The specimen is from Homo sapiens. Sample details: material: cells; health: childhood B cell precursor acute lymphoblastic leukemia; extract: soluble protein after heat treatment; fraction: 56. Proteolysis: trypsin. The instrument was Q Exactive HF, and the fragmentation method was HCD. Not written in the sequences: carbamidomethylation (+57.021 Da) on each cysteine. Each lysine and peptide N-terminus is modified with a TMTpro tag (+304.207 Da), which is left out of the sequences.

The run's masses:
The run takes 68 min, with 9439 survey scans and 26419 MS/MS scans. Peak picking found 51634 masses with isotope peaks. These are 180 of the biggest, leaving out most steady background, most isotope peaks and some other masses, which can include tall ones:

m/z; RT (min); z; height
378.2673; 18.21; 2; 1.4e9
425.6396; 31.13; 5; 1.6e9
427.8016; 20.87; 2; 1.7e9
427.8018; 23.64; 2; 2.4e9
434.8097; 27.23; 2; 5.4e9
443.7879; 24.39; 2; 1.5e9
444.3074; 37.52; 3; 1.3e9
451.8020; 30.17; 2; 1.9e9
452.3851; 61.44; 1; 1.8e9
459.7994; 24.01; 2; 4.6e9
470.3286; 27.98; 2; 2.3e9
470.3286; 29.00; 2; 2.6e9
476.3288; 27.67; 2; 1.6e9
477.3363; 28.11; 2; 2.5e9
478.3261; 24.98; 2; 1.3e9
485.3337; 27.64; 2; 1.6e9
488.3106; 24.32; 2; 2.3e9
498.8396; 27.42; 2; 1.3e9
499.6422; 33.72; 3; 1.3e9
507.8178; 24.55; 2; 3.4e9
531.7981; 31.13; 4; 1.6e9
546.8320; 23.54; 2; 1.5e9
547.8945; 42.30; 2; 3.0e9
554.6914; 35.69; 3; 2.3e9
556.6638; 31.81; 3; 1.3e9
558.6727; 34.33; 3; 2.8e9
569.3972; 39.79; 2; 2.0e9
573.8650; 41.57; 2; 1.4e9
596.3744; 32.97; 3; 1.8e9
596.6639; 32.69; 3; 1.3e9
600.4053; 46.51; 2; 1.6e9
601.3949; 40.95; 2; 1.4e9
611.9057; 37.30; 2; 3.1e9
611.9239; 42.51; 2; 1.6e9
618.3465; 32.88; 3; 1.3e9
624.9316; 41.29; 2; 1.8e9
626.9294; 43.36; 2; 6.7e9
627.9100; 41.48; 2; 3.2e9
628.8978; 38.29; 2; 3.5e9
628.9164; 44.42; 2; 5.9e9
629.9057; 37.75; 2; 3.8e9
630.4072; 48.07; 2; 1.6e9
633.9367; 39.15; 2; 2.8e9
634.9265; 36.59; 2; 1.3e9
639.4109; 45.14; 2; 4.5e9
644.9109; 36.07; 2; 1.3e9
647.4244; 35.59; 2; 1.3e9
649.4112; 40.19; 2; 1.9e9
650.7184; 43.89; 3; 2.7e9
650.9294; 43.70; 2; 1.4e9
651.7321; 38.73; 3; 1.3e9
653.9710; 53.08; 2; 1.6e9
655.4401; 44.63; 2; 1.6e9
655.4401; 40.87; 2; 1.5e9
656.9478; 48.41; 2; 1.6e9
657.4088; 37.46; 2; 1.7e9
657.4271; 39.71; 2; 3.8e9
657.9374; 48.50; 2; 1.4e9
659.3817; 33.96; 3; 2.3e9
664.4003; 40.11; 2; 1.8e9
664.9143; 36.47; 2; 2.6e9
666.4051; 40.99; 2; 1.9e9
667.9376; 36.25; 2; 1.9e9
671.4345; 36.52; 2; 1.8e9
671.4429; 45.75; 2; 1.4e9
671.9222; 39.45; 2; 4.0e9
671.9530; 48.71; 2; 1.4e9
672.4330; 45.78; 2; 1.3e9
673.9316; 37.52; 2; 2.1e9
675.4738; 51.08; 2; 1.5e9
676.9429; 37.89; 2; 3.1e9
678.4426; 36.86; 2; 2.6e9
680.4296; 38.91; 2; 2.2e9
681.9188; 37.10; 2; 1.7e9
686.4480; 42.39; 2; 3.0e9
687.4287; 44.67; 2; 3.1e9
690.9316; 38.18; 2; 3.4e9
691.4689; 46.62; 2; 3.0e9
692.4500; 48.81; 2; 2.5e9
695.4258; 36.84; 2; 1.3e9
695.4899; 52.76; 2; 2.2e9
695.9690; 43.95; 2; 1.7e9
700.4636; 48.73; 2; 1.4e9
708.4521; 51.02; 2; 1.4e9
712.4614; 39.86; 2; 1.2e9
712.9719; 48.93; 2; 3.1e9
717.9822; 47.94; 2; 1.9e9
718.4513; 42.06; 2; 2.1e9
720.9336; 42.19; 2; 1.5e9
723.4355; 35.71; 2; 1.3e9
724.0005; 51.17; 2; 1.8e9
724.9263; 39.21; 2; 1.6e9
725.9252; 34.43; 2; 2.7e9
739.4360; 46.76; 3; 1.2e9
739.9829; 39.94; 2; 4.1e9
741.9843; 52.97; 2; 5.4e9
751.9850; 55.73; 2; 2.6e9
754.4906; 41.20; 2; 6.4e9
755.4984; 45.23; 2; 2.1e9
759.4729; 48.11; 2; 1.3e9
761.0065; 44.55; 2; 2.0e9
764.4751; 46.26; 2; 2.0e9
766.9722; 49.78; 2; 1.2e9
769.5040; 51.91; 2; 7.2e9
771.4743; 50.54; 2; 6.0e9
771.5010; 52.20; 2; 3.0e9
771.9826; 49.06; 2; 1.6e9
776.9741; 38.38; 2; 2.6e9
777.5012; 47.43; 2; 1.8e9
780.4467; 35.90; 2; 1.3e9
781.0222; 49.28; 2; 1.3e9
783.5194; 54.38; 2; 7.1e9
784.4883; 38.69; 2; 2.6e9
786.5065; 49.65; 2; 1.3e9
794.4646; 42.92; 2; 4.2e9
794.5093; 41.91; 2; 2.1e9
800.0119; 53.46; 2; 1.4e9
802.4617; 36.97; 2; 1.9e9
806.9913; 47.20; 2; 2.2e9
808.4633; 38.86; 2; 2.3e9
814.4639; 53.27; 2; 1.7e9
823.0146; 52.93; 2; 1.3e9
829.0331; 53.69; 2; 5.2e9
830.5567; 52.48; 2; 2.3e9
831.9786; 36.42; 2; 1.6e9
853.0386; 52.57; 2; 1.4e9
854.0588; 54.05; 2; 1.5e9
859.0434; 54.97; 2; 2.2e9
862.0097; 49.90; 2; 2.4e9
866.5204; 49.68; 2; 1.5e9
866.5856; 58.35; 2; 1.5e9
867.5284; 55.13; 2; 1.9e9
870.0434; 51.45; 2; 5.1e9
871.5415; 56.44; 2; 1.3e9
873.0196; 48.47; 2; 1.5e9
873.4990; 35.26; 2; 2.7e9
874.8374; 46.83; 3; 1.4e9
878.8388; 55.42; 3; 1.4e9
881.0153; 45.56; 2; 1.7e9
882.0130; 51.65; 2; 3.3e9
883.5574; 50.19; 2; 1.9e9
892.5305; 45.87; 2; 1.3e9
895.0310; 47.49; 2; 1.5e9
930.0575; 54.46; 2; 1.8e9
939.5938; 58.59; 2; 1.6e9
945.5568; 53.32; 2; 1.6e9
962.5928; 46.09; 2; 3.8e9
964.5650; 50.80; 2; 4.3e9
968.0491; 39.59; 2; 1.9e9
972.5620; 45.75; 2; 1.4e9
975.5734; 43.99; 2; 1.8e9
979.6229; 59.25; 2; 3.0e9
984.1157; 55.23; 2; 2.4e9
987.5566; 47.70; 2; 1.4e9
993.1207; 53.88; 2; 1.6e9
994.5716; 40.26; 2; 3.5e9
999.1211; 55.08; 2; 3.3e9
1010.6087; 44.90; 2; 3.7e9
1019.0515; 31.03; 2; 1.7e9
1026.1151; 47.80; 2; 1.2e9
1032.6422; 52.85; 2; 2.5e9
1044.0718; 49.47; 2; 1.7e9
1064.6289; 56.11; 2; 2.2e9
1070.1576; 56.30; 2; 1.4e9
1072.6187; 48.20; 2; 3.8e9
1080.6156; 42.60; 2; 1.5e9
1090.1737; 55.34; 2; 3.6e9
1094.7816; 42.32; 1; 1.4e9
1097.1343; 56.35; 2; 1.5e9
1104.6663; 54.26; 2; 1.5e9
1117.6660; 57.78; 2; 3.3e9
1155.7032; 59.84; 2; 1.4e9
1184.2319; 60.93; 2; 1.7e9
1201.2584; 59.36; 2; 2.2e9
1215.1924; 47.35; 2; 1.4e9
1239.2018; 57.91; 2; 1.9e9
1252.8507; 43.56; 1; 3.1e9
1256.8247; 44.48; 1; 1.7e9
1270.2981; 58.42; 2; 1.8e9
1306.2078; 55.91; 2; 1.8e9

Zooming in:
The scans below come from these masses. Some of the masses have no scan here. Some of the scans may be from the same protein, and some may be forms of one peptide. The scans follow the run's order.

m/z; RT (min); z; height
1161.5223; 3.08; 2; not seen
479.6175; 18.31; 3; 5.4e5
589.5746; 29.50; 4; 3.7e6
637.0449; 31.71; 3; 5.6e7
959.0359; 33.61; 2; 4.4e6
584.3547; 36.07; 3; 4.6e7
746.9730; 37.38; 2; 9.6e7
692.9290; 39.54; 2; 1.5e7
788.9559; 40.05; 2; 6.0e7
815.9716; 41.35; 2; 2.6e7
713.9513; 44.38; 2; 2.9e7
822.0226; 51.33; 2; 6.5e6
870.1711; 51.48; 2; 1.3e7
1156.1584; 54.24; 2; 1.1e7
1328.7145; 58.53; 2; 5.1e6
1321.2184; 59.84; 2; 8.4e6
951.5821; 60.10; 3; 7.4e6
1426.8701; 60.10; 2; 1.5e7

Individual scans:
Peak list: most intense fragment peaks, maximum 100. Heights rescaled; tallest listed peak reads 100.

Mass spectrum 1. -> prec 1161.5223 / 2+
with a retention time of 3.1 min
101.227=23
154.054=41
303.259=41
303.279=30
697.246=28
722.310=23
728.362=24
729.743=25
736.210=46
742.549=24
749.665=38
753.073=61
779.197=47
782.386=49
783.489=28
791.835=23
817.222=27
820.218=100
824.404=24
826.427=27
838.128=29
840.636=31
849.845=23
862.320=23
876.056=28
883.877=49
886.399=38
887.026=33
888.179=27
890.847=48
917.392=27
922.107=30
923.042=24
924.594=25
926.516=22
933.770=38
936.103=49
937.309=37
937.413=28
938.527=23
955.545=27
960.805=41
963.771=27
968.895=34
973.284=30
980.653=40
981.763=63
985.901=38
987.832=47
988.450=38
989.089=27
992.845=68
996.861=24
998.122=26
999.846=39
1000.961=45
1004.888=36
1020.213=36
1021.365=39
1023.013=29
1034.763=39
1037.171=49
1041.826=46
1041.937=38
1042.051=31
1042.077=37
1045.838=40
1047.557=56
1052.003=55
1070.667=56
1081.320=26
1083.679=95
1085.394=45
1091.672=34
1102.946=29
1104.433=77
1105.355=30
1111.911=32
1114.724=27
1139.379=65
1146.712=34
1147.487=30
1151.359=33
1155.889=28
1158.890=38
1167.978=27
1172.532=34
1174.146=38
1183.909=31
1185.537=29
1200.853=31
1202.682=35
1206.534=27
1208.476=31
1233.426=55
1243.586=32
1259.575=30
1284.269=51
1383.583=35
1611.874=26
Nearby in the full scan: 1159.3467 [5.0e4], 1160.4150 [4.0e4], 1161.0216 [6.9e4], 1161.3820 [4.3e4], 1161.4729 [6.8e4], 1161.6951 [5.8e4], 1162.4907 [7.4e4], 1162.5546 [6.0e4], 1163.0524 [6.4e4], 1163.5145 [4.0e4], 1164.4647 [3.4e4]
Possible identities: no reliable match

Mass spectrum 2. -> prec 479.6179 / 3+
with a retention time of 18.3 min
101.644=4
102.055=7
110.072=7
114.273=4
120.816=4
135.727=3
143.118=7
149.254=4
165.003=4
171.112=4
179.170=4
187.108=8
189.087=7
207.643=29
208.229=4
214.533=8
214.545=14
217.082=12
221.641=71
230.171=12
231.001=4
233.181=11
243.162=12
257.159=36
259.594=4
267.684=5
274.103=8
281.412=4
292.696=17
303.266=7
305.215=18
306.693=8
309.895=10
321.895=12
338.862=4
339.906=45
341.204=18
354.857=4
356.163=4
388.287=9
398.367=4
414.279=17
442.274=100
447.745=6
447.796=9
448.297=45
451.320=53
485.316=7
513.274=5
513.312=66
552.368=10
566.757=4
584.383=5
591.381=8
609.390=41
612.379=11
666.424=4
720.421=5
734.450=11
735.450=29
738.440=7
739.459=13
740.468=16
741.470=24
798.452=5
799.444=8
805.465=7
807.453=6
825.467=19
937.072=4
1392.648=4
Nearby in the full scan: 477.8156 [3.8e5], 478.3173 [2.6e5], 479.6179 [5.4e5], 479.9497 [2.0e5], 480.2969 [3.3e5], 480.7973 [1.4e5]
Possible identities:
- HAVSEGTK (0.99)
Protein: Histone H2B type 3-B (H2BC26, Q8N257) (or a close relative)
Fragment matches: y1 at 451.32; y2 at 552.37; y3 at 609.39; y4 at 738.44; y5 at 825.47; b1 at 442.27; b1 2+ at 221.64; b2 at 513.31; b2 2+ at 257.16; b3 at 612.38; b3 2+ at 306.69; y2-H2O 2+ at 267.68; y3-H2O at 591.38; y4-H2O at 720.42; y5-H2O at 807.45; b4-H2O 2+ at 341.20; a1 at 414.28; a2 at 485.32; a3 at 584.38; internal AV-CO at 143.12; internal AV at 171.11; internal VS at 187.11; internal SE-CO at 189.09; internal SE at 217.08; internal SEG at 274.10; immonium E at 102.06; immonium H at 110.07; intact tag at 305.22

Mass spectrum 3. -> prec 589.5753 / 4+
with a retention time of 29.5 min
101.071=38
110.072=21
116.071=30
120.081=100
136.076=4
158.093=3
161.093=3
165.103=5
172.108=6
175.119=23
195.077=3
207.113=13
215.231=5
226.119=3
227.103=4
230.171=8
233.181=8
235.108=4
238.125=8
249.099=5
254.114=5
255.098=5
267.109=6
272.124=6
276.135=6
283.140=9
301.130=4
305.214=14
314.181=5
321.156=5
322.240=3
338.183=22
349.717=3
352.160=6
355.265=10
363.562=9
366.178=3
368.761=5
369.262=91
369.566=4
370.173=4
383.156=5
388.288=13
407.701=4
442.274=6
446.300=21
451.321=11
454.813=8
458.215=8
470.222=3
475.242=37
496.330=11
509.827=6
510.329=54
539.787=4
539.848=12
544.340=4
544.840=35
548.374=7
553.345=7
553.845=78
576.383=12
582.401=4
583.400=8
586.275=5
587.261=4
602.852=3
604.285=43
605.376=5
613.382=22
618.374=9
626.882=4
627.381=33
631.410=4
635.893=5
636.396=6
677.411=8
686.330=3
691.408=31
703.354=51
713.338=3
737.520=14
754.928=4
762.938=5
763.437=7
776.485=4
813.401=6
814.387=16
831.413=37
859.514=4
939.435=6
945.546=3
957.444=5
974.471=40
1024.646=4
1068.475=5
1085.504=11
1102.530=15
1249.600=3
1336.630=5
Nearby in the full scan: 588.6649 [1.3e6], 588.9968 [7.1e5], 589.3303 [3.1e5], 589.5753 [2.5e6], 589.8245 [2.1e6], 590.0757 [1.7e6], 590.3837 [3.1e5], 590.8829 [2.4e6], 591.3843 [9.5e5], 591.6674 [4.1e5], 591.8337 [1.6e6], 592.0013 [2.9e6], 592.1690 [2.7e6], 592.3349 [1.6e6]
Possible identities:
- KPGQSFQE[+14.0157]QVEHYR (0.90)
Protein: U2 snRNP-associated SURP motif-containing protein (U2SURP, O15042)
Fragment matches: y1 at 175.12; y2 at 338.18; y3 at 475.24; y3 2+ at 238.13; y4 at 604.29; y5 at 703.35; y6 at 831.41; y7 at 974.47; y8 at 1102.53; y9 at 1249.60; y10 at 1336.63; b1 at 737.52; b1 2+ at 369.26; b3 2+ at 446.30; b4 2+ at 510.33; b5 2+ at 553.85; b6 2+ at 627.38; b7 2+ at 691.41; b8 2+ at 762.94; y1-NH3 at 158.09; y2-NH3 at 321.16; y3-NH3 at 458.22; y4-H2O at 586.28; y4-NH3 at 587.26; y5-NH3 at 686.33; y6-H2O at 813.40; y6-NH3 at 814.39; y6-NH3 2+ at 407.70; y7-NH3 at 957.44; y8-NH3 at 1085.50; b5-H2O 2+ at 544.84; b6-H2O 2+ at 618.37; internal SF-CO at 207.11; internal SF at 235.11; internal EH-H2O at 249.10; internal QE[+14.0157]-H2O at 254.11; internal EH at 267.11; internal QE[+14.0157] at 272.12; internal FQ at 276.14; internal PGQ at 283.14; internal HY at 301.13; internal VEH at 366.18; internal PGQS at 370.17; immonium Q at 101.07; immonium H at 110.07; immonium F at 120.08; immonium Y at 136.08; intact tag at 305.21; b8 2+ isotope at 763.44

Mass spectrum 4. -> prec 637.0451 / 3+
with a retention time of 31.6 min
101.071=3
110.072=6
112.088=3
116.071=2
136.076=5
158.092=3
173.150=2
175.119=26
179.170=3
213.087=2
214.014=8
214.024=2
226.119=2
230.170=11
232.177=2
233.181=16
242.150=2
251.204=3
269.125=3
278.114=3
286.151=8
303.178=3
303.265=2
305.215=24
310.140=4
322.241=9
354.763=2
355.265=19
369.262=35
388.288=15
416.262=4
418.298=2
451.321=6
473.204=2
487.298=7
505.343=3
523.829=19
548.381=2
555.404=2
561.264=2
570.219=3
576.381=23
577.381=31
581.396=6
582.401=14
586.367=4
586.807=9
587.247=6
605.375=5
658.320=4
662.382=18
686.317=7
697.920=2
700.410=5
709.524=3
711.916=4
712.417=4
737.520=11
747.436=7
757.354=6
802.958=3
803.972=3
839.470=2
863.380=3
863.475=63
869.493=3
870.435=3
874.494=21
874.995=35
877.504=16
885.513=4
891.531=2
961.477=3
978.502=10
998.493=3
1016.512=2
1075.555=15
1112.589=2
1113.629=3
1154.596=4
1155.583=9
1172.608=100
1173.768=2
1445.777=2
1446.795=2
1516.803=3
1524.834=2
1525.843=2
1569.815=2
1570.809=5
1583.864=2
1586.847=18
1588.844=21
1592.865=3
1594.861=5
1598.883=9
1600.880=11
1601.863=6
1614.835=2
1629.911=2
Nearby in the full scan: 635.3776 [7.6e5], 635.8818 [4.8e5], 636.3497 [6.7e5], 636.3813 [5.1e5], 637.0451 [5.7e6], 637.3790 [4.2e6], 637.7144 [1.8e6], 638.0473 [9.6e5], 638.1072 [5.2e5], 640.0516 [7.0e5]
Possible identities:
- KPPDYNVALQR (0.99)
Protein: Rap guanine nucleotide exchange factor 2 (RAPGEF2, Q9Y4G8)
Fragment matches: y1 at 175.12; y2 at 303.18; y3 at 416.26; y4 at 487.30; y5 at 586.37; y6 at 700.41; y7 at 863.48; y8 at 978.50; y9 at 1075.56; y10 at 1172.61; y10 2+ at 586.81; b1 at 737.52; b1 2+ at 369.26; b4 2+ at 523.83; b6 2+ at 662.38; b7 2+ at 711.92; b8 2+ at 747.44; b9 2+ at 803.97; y1-NH3 at 158.09; y2-NH3 at 286.15; y8-NH3 at 961.48; y10-H2O at 1154.60; y10-NH3 at 1155.58; a1 at 709.52; internal PD at 213.09; internal LQ at 242.15; internal YN at 278.11; internal PPD at 310.14; internal PPDY at 473.20; internal PPDYN at 587.25; internal PPDYNV at 686.32; immonium Q at 101.07; immonium R-NH3 at 112.09; immonium Y at 136.08; intact tag at 305.22; b7 2+ isotope at 712.42

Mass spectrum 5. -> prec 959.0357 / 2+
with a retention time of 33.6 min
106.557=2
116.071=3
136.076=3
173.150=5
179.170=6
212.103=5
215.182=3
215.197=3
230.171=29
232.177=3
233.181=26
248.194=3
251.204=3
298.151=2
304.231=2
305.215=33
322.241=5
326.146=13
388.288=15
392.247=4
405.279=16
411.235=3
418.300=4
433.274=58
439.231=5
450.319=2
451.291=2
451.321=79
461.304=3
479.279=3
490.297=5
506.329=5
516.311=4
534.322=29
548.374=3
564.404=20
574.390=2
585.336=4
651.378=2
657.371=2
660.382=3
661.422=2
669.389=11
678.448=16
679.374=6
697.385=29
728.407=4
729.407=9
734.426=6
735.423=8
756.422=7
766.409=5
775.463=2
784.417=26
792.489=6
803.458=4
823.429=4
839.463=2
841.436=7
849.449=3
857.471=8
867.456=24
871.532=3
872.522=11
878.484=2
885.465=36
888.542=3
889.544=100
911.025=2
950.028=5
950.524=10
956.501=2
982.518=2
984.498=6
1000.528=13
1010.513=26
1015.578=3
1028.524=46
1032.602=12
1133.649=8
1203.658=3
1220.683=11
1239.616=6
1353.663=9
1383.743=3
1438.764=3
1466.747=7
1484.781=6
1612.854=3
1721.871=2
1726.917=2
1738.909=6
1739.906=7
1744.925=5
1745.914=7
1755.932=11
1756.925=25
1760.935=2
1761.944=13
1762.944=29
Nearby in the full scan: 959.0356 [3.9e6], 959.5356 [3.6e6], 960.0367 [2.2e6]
Possible identities:
- QTYSTE[+14.0157]PNNLK (0.90)
Protein: Large ribosomal subunit protein eL28 (RPL28, P46779)
Fragment matches: y1 at 451.32; y2 at 564.40; y3 at 678.45; y4 at 792.49; y5 at 889.54; y6 at 1032.60; y7 at 1133.65; y8 at 1220.68; y9 at 1383.74; y10 at 1484.78; b1 at 433.27; b2 at 534.32; b3 at 697.39; b4 at 784.42; b5 at 885.47; b6 at 1028.52; b8 at 1239.62; b9 at 1353.66; b10 at 1466.75; y3-NH3 at 661.42; y4-NH3 at 775.46; y5-NH3 at 872.52; y6-NH3 at 1015.58; y8-NH3 at 1203.66; b2-H2O at 516.31; b3-H2O at 679.37; b4-H2O at 766.41; b5-H2O at 867.46; b6-H2O at 1010.51; a1 at 405.28; a2 at 506.33; a3 at 669.39; a4 at 756.42; a5 at 857.47; a6 at 1000.53; prec-H2O 2+ at 950.03; prec-NH3 2+ at 950.52; internal PN at 212.10; internal PNN at 326.15; internal PNNL at 439.23; immonium Y at 136.08; intact tag at 305.22

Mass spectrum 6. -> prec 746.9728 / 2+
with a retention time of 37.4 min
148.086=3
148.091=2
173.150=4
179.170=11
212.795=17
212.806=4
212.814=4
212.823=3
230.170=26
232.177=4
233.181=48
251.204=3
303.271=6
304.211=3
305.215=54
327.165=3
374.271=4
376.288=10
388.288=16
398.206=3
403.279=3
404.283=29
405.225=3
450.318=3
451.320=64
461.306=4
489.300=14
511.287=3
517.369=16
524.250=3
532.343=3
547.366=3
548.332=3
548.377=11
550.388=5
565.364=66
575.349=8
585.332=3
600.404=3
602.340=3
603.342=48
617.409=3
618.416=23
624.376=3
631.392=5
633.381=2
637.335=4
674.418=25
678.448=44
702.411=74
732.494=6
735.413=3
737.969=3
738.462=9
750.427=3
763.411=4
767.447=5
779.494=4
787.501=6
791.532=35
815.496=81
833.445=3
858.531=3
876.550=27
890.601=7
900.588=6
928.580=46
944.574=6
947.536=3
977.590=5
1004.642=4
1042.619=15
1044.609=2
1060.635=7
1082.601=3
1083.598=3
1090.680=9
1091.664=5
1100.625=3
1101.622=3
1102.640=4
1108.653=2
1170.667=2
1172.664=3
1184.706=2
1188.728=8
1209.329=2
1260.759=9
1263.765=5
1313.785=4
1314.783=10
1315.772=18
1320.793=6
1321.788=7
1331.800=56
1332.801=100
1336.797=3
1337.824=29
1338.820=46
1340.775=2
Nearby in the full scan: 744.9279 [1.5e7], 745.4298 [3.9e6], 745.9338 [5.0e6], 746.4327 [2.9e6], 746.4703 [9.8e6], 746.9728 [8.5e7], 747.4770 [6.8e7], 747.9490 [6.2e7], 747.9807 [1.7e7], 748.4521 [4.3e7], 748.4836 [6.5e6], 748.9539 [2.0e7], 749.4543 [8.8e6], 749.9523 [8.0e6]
Possible identities:
- PSNVLINK (0.99)
Protein: Dual specificity mitogen-activated protein kinase kinase 3 (MAP2K3, P46734)
Fragment matches: y1 at 451.32; y2 at 565.36; y3 at 678.45; y4 at 791.53; y5 at 890.60; y6 at 1004.64; b2 at 489.30; b3 at 603.34; b4 at 702.41; b5 at 815.50; b6 at 928.58; b7 at 1042.62; y2-NH3 at 548.33; b3-H2O at 585.33; a1 at 374.27; a2 at 461.31; a3 at 575.35; a4 at 674.42; a5 at 787.50; a6 at 900.59; prec-H2O 2+ at 737.97; prec-NH3 2+ at 738.46; intact tag at 305.22

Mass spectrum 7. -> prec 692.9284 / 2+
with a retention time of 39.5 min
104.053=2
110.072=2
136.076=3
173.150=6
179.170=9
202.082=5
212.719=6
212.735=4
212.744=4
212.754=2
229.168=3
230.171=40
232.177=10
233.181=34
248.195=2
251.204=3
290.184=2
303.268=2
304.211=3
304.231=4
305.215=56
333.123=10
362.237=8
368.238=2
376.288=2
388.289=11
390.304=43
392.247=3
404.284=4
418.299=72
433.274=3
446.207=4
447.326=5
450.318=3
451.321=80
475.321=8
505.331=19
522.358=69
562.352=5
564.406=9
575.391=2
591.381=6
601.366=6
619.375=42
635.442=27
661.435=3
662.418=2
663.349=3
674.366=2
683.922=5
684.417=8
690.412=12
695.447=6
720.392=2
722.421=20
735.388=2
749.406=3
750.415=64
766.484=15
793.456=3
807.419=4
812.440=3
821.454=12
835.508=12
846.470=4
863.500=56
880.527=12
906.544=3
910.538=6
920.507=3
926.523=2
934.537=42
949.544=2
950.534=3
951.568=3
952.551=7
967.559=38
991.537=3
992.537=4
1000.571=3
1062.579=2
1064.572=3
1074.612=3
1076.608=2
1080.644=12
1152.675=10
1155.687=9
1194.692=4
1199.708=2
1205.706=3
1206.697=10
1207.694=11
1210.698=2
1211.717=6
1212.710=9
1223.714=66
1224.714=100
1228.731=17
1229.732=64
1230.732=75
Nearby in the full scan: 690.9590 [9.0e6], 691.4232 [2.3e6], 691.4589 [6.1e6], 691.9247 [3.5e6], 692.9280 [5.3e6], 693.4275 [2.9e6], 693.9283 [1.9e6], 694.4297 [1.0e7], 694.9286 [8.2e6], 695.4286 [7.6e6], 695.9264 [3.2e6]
Possible identities:
- ISNMIAK (0.99)
Protein: Checkpoint protein HUS1 (HUS1, O60921)
Fragment matches: y1 at 451.32; y2 at 522.36; y3 at 635.44; y4 at 766.48; y5 at 880.53; y6 at 967.56; b1 at 418.30; b2 at 505.33; b3 at 619.38; b4 at 750.42; b5 at 863.50; b6 at 934.54; y6-H2O at 949.54; y6-NH3 at 950.53; b3-H2O at 601.37; b5-NH3 at 846.47; a1 at 390.30; a3 at 591.38; a4 at 722.42; a5 at 835.51; a6 at 906.54; prec-H2O 2+ at 683.92; prec-NH3 2+ at 684.42; internal SN at 202.08; internal SNM at 333.12; internal SNMI at 446.21; immonium M at 104.05; intact tag at 305.22

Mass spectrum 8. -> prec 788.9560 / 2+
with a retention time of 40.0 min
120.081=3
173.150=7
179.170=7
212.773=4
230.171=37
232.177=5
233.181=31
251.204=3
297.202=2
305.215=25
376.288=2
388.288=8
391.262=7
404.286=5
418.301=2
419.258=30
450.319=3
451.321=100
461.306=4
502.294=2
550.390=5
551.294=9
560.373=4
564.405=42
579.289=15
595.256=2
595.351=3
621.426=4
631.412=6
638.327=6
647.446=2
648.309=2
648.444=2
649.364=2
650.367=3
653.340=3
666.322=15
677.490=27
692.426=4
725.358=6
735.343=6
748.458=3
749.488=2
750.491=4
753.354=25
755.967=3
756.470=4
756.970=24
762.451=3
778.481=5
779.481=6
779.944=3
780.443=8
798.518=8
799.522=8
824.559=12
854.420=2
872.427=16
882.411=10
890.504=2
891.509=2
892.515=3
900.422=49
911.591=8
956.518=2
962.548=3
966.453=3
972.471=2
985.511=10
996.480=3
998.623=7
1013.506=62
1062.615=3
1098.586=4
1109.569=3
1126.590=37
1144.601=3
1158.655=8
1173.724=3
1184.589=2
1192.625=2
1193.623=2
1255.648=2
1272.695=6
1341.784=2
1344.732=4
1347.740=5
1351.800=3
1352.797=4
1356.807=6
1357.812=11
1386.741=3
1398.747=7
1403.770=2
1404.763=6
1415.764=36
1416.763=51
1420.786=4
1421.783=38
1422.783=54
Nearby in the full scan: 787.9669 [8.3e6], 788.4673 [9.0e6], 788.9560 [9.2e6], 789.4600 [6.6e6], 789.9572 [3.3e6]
Possible identities:
- NCSSFLIK (0.99)
Protein: Large ribosomal subunit protein eL28 (RPL28, P46779)
Fragment matches: y1 at 451.32; y2 at 564.41; y3 at 677.49; y4 at 824.56; y5 at 911.59; y6 at 998.62; y7 at 1158.66; b1 at 419.26; b2 at 579.29; b3 at 666.32; b4 at 753.35; b5 at 900.42; b6 at 1013.51; b7 at 1126.59; b3-H2O at 648.31; b4-H2O at 735.34; b5-H2O at 882.41; b6-NH3 at 996.48; b7-NH3 at 1109.57; a1 at 391.26; a2 at 551.29; a3 at 638.33; a4 at 725.36; a5 at 872.43; a6 at 985.51; prec-H2O 2+ at 779.94; prec-NH3 2+ at 780.44; immonium F at 120.08; intact tag at 305.22

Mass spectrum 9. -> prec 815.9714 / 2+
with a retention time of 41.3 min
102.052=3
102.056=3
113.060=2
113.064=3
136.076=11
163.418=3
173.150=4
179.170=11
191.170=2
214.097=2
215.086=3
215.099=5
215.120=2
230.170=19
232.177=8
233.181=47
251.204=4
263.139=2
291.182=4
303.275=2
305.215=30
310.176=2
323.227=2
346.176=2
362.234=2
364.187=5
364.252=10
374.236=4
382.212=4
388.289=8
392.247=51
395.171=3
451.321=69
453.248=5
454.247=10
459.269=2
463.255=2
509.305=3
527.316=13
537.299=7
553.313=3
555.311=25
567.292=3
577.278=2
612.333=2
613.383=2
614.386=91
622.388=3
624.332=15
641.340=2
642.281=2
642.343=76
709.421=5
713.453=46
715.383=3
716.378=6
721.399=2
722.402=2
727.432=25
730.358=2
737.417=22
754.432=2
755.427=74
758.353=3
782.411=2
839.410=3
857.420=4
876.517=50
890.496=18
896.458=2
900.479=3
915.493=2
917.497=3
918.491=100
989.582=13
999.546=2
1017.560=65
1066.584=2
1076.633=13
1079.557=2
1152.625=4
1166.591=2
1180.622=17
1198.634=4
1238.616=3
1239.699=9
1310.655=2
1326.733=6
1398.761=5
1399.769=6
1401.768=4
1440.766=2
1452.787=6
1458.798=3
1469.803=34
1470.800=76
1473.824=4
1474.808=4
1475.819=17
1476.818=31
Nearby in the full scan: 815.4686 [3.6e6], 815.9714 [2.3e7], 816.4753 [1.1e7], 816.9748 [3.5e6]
Possible identities:
- SYSIYVYK (0.99)
Protein: Histone H2B type 3-B (H2BC26, Q8N257) (or a close relative)
Fragment matches: y1 at 451.32; y2 at 614.39; y3 at 713.45; y4 at 876.52; y6 at 1076.63; y7 at 1239.70; b1 at 392.25; b2 at 555.31; b3 at 642.34; b4 at 755.43; b5 at 918.49; b6 at 1017.56; b7 at 1180.62; b2-H2O at 537.30; b3-H2O at 624.33; b4-H2O at 737.42; b5-H2O at 900.48; b6-H2O at 999.55; a1 at 364.25; a2 at 527.32; a4 at 727.43; a5 at 890.50; a7 at 1152.63; internal YV at 263.14; internal YSI-H2O at 346.18; internal YSI at 364.19; internal SIYV at 463.26; immonium Y at 136.08; intact tag at 305.22

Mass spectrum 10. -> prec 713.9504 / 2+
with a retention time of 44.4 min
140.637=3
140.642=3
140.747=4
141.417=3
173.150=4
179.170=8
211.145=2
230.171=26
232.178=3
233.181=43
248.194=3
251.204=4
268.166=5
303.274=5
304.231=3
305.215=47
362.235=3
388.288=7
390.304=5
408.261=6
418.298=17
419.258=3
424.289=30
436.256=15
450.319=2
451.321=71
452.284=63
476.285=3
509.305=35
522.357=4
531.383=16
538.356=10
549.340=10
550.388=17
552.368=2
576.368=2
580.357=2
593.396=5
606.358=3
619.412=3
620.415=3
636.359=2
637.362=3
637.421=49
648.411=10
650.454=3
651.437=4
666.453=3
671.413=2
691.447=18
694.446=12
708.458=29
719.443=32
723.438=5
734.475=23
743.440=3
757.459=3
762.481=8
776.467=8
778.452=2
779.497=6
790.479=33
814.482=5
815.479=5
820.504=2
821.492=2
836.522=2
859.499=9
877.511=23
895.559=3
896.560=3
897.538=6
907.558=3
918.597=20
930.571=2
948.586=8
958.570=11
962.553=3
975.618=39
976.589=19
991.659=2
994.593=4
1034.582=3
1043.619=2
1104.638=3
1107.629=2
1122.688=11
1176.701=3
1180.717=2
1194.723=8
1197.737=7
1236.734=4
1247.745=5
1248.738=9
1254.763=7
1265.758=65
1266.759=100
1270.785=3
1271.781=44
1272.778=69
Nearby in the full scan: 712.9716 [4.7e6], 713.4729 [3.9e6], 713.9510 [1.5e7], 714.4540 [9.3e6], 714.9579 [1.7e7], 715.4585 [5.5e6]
Possible identities:
- FGPLASVK (0.99)
Protein: U2 snRNP-associated SURP motif-containing protein (U2SURP, O15042)
Fragment matches: y1 at 451.32; y2 at 550.39; y3 at 637.42; y4 at 708.46; y6 at 918.60; y7 at 975.62; b1 at 452.28; b2 at 509.31; b3 at 606.36; b4 at 719.44; b5 at 790.48; b6 at 877.51; b7 at 976.59; y3-H2O at 619.41; b6-H2O at 859.50; b7-H2O at 958.57; a1 at 424.29; a4 at 691.45; a5 at 762.48; a7 at 948.59; internal GPL at 268.17; intact tag at 305.22

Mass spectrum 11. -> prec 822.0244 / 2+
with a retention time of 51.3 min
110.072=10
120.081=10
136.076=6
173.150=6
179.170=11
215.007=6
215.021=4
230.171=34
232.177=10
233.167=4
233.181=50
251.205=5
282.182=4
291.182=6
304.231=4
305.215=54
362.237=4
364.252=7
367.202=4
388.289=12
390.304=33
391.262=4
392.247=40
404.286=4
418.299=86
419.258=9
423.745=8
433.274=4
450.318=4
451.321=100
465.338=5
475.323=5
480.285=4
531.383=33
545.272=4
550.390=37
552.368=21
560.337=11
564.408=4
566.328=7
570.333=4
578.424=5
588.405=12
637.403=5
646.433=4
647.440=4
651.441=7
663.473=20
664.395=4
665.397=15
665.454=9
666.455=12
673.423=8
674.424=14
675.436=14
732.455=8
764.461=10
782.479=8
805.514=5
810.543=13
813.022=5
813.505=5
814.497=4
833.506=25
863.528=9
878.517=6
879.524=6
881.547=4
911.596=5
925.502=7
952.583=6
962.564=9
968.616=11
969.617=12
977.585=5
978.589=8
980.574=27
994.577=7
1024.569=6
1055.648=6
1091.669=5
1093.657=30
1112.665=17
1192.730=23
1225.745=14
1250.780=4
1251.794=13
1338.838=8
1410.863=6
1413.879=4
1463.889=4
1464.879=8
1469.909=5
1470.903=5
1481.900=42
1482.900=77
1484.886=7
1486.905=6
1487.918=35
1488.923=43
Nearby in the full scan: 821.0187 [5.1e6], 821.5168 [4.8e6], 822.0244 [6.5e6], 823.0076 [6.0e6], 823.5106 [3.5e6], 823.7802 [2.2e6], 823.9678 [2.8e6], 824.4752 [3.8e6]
Possible identities:
- LLGSGTFIVK (0.99)
Protein: Inositol polyphosphate-4-phosphatase type I A (INPP4A, Q96PE3)
Fragment matches: y1 at 451.32; y2 at 550.39; y3 at 663.47; y4 at 810.54; y5 at 911.60; y6 at 968.62; y7 at 1055.65; y8 at 1112.67; y9 at 1225.75; b1 at 418.30; b2 at 531.38; b3 at 588.41; b4 at 675.44; b5 at 732.46; b6 at 833.51; b7 at 980.57; b8 at 1093.66; b9 at 1192.73; b7-H2O at 962.56; a1 at 390.30; a4 at 647.44; a6 at 805.51; a7 at 952.58; prec-H2O 2+ at 813.02; prec-NH3 2+ at 813.51; immonium F at 120.08; intact tag at 305.22; y6 isotope at 969.62

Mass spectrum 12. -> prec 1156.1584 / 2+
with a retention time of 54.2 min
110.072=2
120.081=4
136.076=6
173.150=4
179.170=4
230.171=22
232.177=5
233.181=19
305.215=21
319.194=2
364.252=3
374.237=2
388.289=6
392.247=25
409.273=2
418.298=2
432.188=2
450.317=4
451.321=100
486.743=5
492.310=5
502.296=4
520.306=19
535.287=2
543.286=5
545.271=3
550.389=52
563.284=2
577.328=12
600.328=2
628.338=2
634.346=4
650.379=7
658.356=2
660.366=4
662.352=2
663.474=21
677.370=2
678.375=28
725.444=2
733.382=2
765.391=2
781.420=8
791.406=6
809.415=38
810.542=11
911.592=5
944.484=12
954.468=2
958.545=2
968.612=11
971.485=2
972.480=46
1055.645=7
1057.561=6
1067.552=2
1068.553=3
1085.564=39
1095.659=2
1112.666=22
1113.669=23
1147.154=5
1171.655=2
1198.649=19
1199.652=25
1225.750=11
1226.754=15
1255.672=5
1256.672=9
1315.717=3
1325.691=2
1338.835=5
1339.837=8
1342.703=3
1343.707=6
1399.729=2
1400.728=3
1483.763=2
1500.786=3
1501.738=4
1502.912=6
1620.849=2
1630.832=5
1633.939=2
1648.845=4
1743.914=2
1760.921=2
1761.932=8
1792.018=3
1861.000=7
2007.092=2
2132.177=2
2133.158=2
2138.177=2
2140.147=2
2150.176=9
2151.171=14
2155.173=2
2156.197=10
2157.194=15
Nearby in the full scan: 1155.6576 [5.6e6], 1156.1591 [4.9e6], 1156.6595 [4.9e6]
Possible identities:
- SQGTMYLLGSGTFIVK with an M+1 precursor (0.99)
Protein: Inositol polyphosphate-4-phosphatase type I A (INPP4A, Q96PE3)
Fragment matches: y1 at 451.32; y2 at 550.39; y3 at 663.47; y4 at 810.54; y5 at 911.59; y6 at 968.61; y7 at 1055.65; y8 at 1112.67; y9 at 1225.75; y10 at 1338.84; b1 at 392.25; b2 at 520.31; b3 at 577.33; b4 at 678.38; b5 at 809.42; b6 at 972.48; b7 at 1085.56; b8 at 1198.65; b9 at 1255.67; b10 at 1342.70; b11 at 1399.73; b14 at 1760.92; b2-H2O at 502.30; b4-H2O at 660.37; b5-H2O at 791.41; b6-H2O at 954.47; b7-H2O at 1067.55; a1 at 364.25; a2 at 492.31; a4 at 650.38; a5 at 781.42; a6 at 944.48; prec-NH3 2+ at 1147.15; immonium F at 120.08; immonium Y at 136.08; intact tag at 305.22; b7-H2O isotope at 1068.55; y8 isotope at 1113.67; b8 isotope at 1199.65; y9 isotope at 1226.75; b9 isotope at 1256.67; y10 isotope at 1339.84; b10 isotope at 1343.71; b11 isotope at 1400.73; b14 isotope at 1761.93

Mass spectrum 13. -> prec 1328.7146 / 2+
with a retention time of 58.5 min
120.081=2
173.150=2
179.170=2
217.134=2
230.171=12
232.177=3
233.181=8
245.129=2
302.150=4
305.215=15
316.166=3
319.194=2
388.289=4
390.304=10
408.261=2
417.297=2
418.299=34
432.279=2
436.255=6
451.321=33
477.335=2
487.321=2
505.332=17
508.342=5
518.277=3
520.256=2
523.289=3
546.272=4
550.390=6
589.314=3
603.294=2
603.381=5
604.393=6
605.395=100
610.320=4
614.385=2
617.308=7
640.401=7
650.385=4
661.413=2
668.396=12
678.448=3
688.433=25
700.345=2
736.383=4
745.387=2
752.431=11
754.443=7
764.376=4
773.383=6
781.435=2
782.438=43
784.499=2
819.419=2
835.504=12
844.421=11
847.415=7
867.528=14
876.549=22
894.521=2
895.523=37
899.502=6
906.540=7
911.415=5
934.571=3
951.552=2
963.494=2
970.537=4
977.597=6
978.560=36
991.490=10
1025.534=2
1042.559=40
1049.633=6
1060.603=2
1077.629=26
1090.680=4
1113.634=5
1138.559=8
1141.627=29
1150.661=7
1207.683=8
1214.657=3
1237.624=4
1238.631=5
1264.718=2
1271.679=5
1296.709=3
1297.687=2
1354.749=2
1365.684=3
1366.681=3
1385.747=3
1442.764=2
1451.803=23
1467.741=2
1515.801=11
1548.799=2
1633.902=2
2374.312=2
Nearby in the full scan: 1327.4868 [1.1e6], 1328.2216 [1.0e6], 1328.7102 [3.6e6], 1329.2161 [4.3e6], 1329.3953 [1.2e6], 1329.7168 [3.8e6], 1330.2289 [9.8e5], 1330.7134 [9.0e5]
Possible identities:
- LSYNIM[+15.9949]VPFGPFAFM[+15.9949]PGK (0.99)
Protein: Unconventional prefoldin RPB5 interactor 1 (URI1, O94763)
Fragment matches: y1 at 451.32; y2 at 508.34; y3 at 605.40; y4 at 752.43; y5 at 899.50; y6 at 970.54; y8 at 1214.66; y9 at 1271.68; y11 at 1515.80; b1 at 418.30; b2 at 505.33; b3 at 668.40; b4 at 782.44; b5 at 895.52; b6 at 1042.56; b7 at 1141.63; b9 at 1385.75; b10 at 1442.76; y4-CH4SO at 688.43; y5-CH4SO at 835.50; y6-CH4SO at 906.54; y8-CH4SO at 1150.66; y9-CH4SO at 1207.68; y10-CH4SO at 1354.75; y11-CH4SO at 1451.80; b2-H2O at 487.32; b3-H2O at 650.39; b6-CH4SO at 978.56; b6-NH3 at 1025.53; b7-CH4SO at 1077.63; a1 at 390.30; a2 at 477.34; a3 at 640.40; a4 at 754.44; a5 at 867.53; a7 at 1113.63; prec-CH4SO 2+ at 1296.71; internal PF-CO at 217.13; internal PF at 245.13; internal PFG at 302.15; internal PFA at 316.17; internal PFGPF at 546.27; internal PFGPFA at 617.31; immonium F at 120.08; intact tag at 305.22

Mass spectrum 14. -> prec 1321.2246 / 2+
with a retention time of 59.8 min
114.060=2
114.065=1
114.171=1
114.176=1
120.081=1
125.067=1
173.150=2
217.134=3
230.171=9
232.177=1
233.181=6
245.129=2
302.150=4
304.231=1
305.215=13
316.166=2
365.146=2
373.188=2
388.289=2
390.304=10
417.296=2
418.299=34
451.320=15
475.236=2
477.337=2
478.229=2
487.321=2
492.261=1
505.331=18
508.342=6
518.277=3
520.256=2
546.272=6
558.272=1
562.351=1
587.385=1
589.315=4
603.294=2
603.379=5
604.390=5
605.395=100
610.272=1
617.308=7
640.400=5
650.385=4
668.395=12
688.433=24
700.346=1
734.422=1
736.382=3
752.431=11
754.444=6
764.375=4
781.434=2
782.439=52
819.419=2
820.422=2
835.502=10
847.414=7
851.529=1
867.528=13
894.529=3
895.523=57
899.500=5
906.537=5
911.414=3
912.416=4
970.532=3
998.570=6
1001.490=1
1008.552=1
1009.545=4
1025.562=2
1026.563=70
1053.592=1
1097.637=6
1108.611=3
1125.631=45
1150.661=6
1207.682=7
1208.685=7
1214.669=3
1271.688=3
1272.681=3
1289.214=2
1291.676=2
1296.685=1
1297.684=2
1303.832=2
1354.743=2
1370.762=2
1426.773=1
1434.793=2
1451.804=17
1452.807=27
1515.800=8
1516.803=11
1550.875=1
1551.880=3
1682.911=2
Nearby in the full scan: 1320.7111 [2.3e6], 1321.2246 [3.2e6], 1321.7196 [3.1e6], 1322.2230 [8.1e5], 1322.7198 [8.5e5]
Possible identities:
- LSYNIMVPFGPFAFM[+15.9949]PGK with an M+1 precursor (0.99)
Protein: Unconventional prefoldin RPB5 interactor 1 (URI1, O94763)
Fragment matches: y1 at 451.32; y2 at 508.34; y3 at 605.40; y4 at 752.43; y5 at 899.50; y6 at 970.53; y8 at 1214.67; y9 at 1271.69; y11 at 1515.80; b1 at 418.30; b2 at 505.33; b3 at 668.40; b4 at 782.44; b5 at 895.52; b6 at 1026.56; b7 at 1125.63; b10 at 1426.77; y3-H2O at 587.39; y4-CH4SO at 688.43; y4-H2O at 734.42; y5-CH4SO at 835.50; y6-CH4SO at 906.54; y8-CH4SO at 1150.66; y9-CH4SO at 1207.68; y10-CH4SO at 1354.74; y11-CH4SO at 1451.80; y12-CH4SO at 1550.88; b2-H2O at 487.32; b3-H2O at 650.39; b6-H2O at 1008.55; b6-NH3 at 1009.55; b7-NH3 at 1108.61; a1 at 390.30; a2 at 477.34; a3 at 640.40; a4 at 754.44; a5 at 867.53; a6 at 998.57; a7 at 1097.64; internal PF-CO at 217.13; internal PF at 245.13; internal PFG at 302.15; internal PFA at 316.17; internal SYN at 365.15; internal GPFA at 373.19; internal MVPF at 475.24; internal SYNI at 478.23; internal PFGPF at 546.27; internal PFAFM[+15.9949] at 610.27; internal PFGPFA at 617.31; immonium F at 120.08; intact tag at 305.22; y9-CH4SO isotope at 1208.69; y9 isotope at 1272.68; y11-CH4SO isotope at 1452.81; y11 isotope at 1516.80; y12-CH4SO isotope at 1551.88

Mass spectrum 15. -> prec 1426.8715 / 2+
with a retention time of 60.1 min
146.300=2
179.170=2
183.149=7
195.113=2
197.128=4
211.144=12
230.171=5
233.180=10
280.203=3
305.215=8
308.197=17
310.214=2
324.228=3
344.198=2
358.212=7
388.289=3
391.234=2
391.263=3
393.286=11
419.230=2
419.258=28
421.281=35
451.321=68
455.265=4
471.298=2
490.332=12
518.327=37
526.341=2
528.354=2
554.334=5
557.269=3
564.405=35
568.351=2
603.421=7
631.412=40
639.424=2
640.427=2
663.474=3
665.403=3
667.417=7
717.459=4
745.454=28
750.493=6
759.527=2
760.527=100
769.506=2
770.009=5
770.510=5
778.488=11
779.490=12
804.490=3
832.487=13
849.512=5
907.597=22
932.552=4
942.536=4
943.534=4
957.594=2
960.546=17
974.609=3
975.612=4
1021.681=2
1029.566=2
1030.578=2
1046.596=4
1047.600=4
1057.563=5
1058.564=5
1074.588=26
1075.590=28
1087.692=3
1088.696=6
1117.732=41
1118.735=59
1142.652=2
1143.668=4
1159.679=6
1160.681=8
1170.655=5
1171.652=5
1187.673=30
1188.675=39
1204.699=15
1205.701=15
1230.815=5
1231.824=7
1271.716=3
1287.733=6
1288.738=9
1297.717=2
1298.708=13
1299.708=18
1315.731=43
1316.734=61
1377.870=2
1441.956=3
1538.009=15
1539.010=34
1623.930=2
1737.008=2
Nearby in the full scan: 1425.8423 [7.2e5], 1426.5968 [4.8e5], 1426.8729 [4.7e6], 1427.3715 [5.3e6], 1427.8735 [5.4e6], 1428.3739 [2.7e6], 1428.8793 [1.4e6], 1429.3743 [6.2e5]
Possible identities:
- NVLNSQNLQPPIIPLFPVIK (0.99)
Protein: Rap guanine nucleotide exchange factor 2 (RAPGEF2, Q9Y4G8)
Fragment matches: y1 at 451.32; y2 at 564.41; y3 at 663.47; y4 at 760.53; y5 at 907.60; y7 at 1117.73; y8 at 1230.82; y11 at 1538.01; y11 2+ at 769.51; b1 at 419.26; b2 at 518.33; b3 at 631.41; b4 at 745.45; b5 at 832.49; b6 at 960.55; b7 at 1074.59; b8 at 1187.67; b9 at 1315.73; b6-H2O at 942.54; b7-NH3 at 1057.56; b8-NH3 at 1170.66; b9-H2O at 1297.72; b9-NH3 at 1298.71; a1 at 391.26; a2 at 490.33; a3 at 603.42; a4 at 717.46; a5 at 804.49; a6 at 932.55; a7 at 1046.60; a8 at 1159.68; a9 at 1287.73; internal PI-CO at 183.15; internal PP at 195.11; internal PV at 197.13; internal PI at 211.14; internal PPI at 308.20; internal PVI at 310.21; internal PII at 324.23; internal FPV at 344.20; internal PLF at 358.21; internal PPII at 421.28; internal PLFP at 455.27; internal IPLF at 471.30; internal PLFPV at 554.33; internal PLFPVI at 667.42; intact tag at 305.22; b6-H2O isotope at 943.53; a7 isotope at 1047.60; b7-NH3 isotope at 1058.56; b7 isotope at 1075.59; a8 isotope at 1160.68; b8-NH3 isotope at 1171.65; b8 isotope at 1188.68; y8 isotope at 1231.82; a9 isotope at 1288.74; b9-NH3 isotope at 1299.71; b9 isotope at 1316.73

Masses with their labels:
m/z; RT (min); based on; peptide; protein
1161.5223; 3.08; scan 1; unlabelled; -
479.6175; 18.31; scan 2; HAVSEGTK; H2BC26 (or a close relative)
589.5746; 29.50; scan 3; KPGQSFQE[+14.0157]QVEHYR; U2SURP
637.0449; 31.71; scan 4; KPPDYNVALQR; RAPGEF2
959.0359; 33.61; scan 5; QTYSTE[+14.0157]PNNLK; RPL28
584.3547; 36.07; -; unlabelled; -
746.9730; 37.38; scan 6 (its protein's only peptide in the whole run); PSNVLINK; MAP2K3 (rests on one peptide)
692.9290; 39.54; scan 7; ISNMIAK; HUS1
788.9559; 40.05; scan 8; NCSSFLIK; RPL28
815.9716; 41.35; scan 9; SYSIYVYK; H2BC26 (or a close relative)
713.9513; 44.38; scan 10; FGPLASVK; U2SURP
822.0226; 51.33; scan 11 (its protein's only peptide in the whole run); LLGSGTFIVK; INPP4A (rests on one peptide)
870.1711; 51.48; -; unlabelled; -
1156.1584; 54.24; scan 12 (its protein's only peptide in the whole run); SQGTMYLLGSGTFIVK with an M+1 precursor; INPP4A (rests on one peptide)
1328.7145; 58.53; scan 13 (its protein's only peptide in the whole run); LSYNIM[+15.9949]VPFGPFAFM[+15.9949]PGK; URI1 (rests on one peptide)
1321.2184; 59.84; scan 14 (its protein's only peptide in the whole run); LSYNIMVPFGPFAFM[+15.9949]PGK with an M+1 precursor; URI1 (rests on one peptide)
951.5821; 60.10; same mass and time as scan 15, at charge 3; NVLNSQNLQPPIIPLFPVIK; RAPGEF2
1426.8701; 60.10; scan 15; NVLNSQNLQPPIIPLFPVIK; RAPGEF2

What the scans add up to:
- Scans 2 and 9: 2 peptides of Histone H2B type 3-B (H2BC26, Q8N257). These scans cover residues 37-44 and 110-117 of its 126 residues. Each could also come from a close relative.
- Scans 3 and 10: 2 peptides of U2 snRNP-associated SURP motif-containing protein (U2SURP, O15042). These scans cover residues 297-304 and 866-879 of its 1029 residues.
- Scans 4 and 15: 2 peptides of Rap guanine nucleotide exchange factor 2 (RAPGEF2, Q9Y4G8). These scans cover residues 855-874 and 1424-1434 of its 1499 residues.
- Scans 5 and 8: 2 peptides of Large ribosomal subunit protein eL28 (RPL28, P46779). These scans cover residues 12-19 and 23-33 of its 137 residues.
- Scans 11 and 12: 2 peptides of Inositol polyphosphate-4-phosphatase type I A (INPP4A, Q96PE3). These scans cover residues 126-141 of its 977 residues.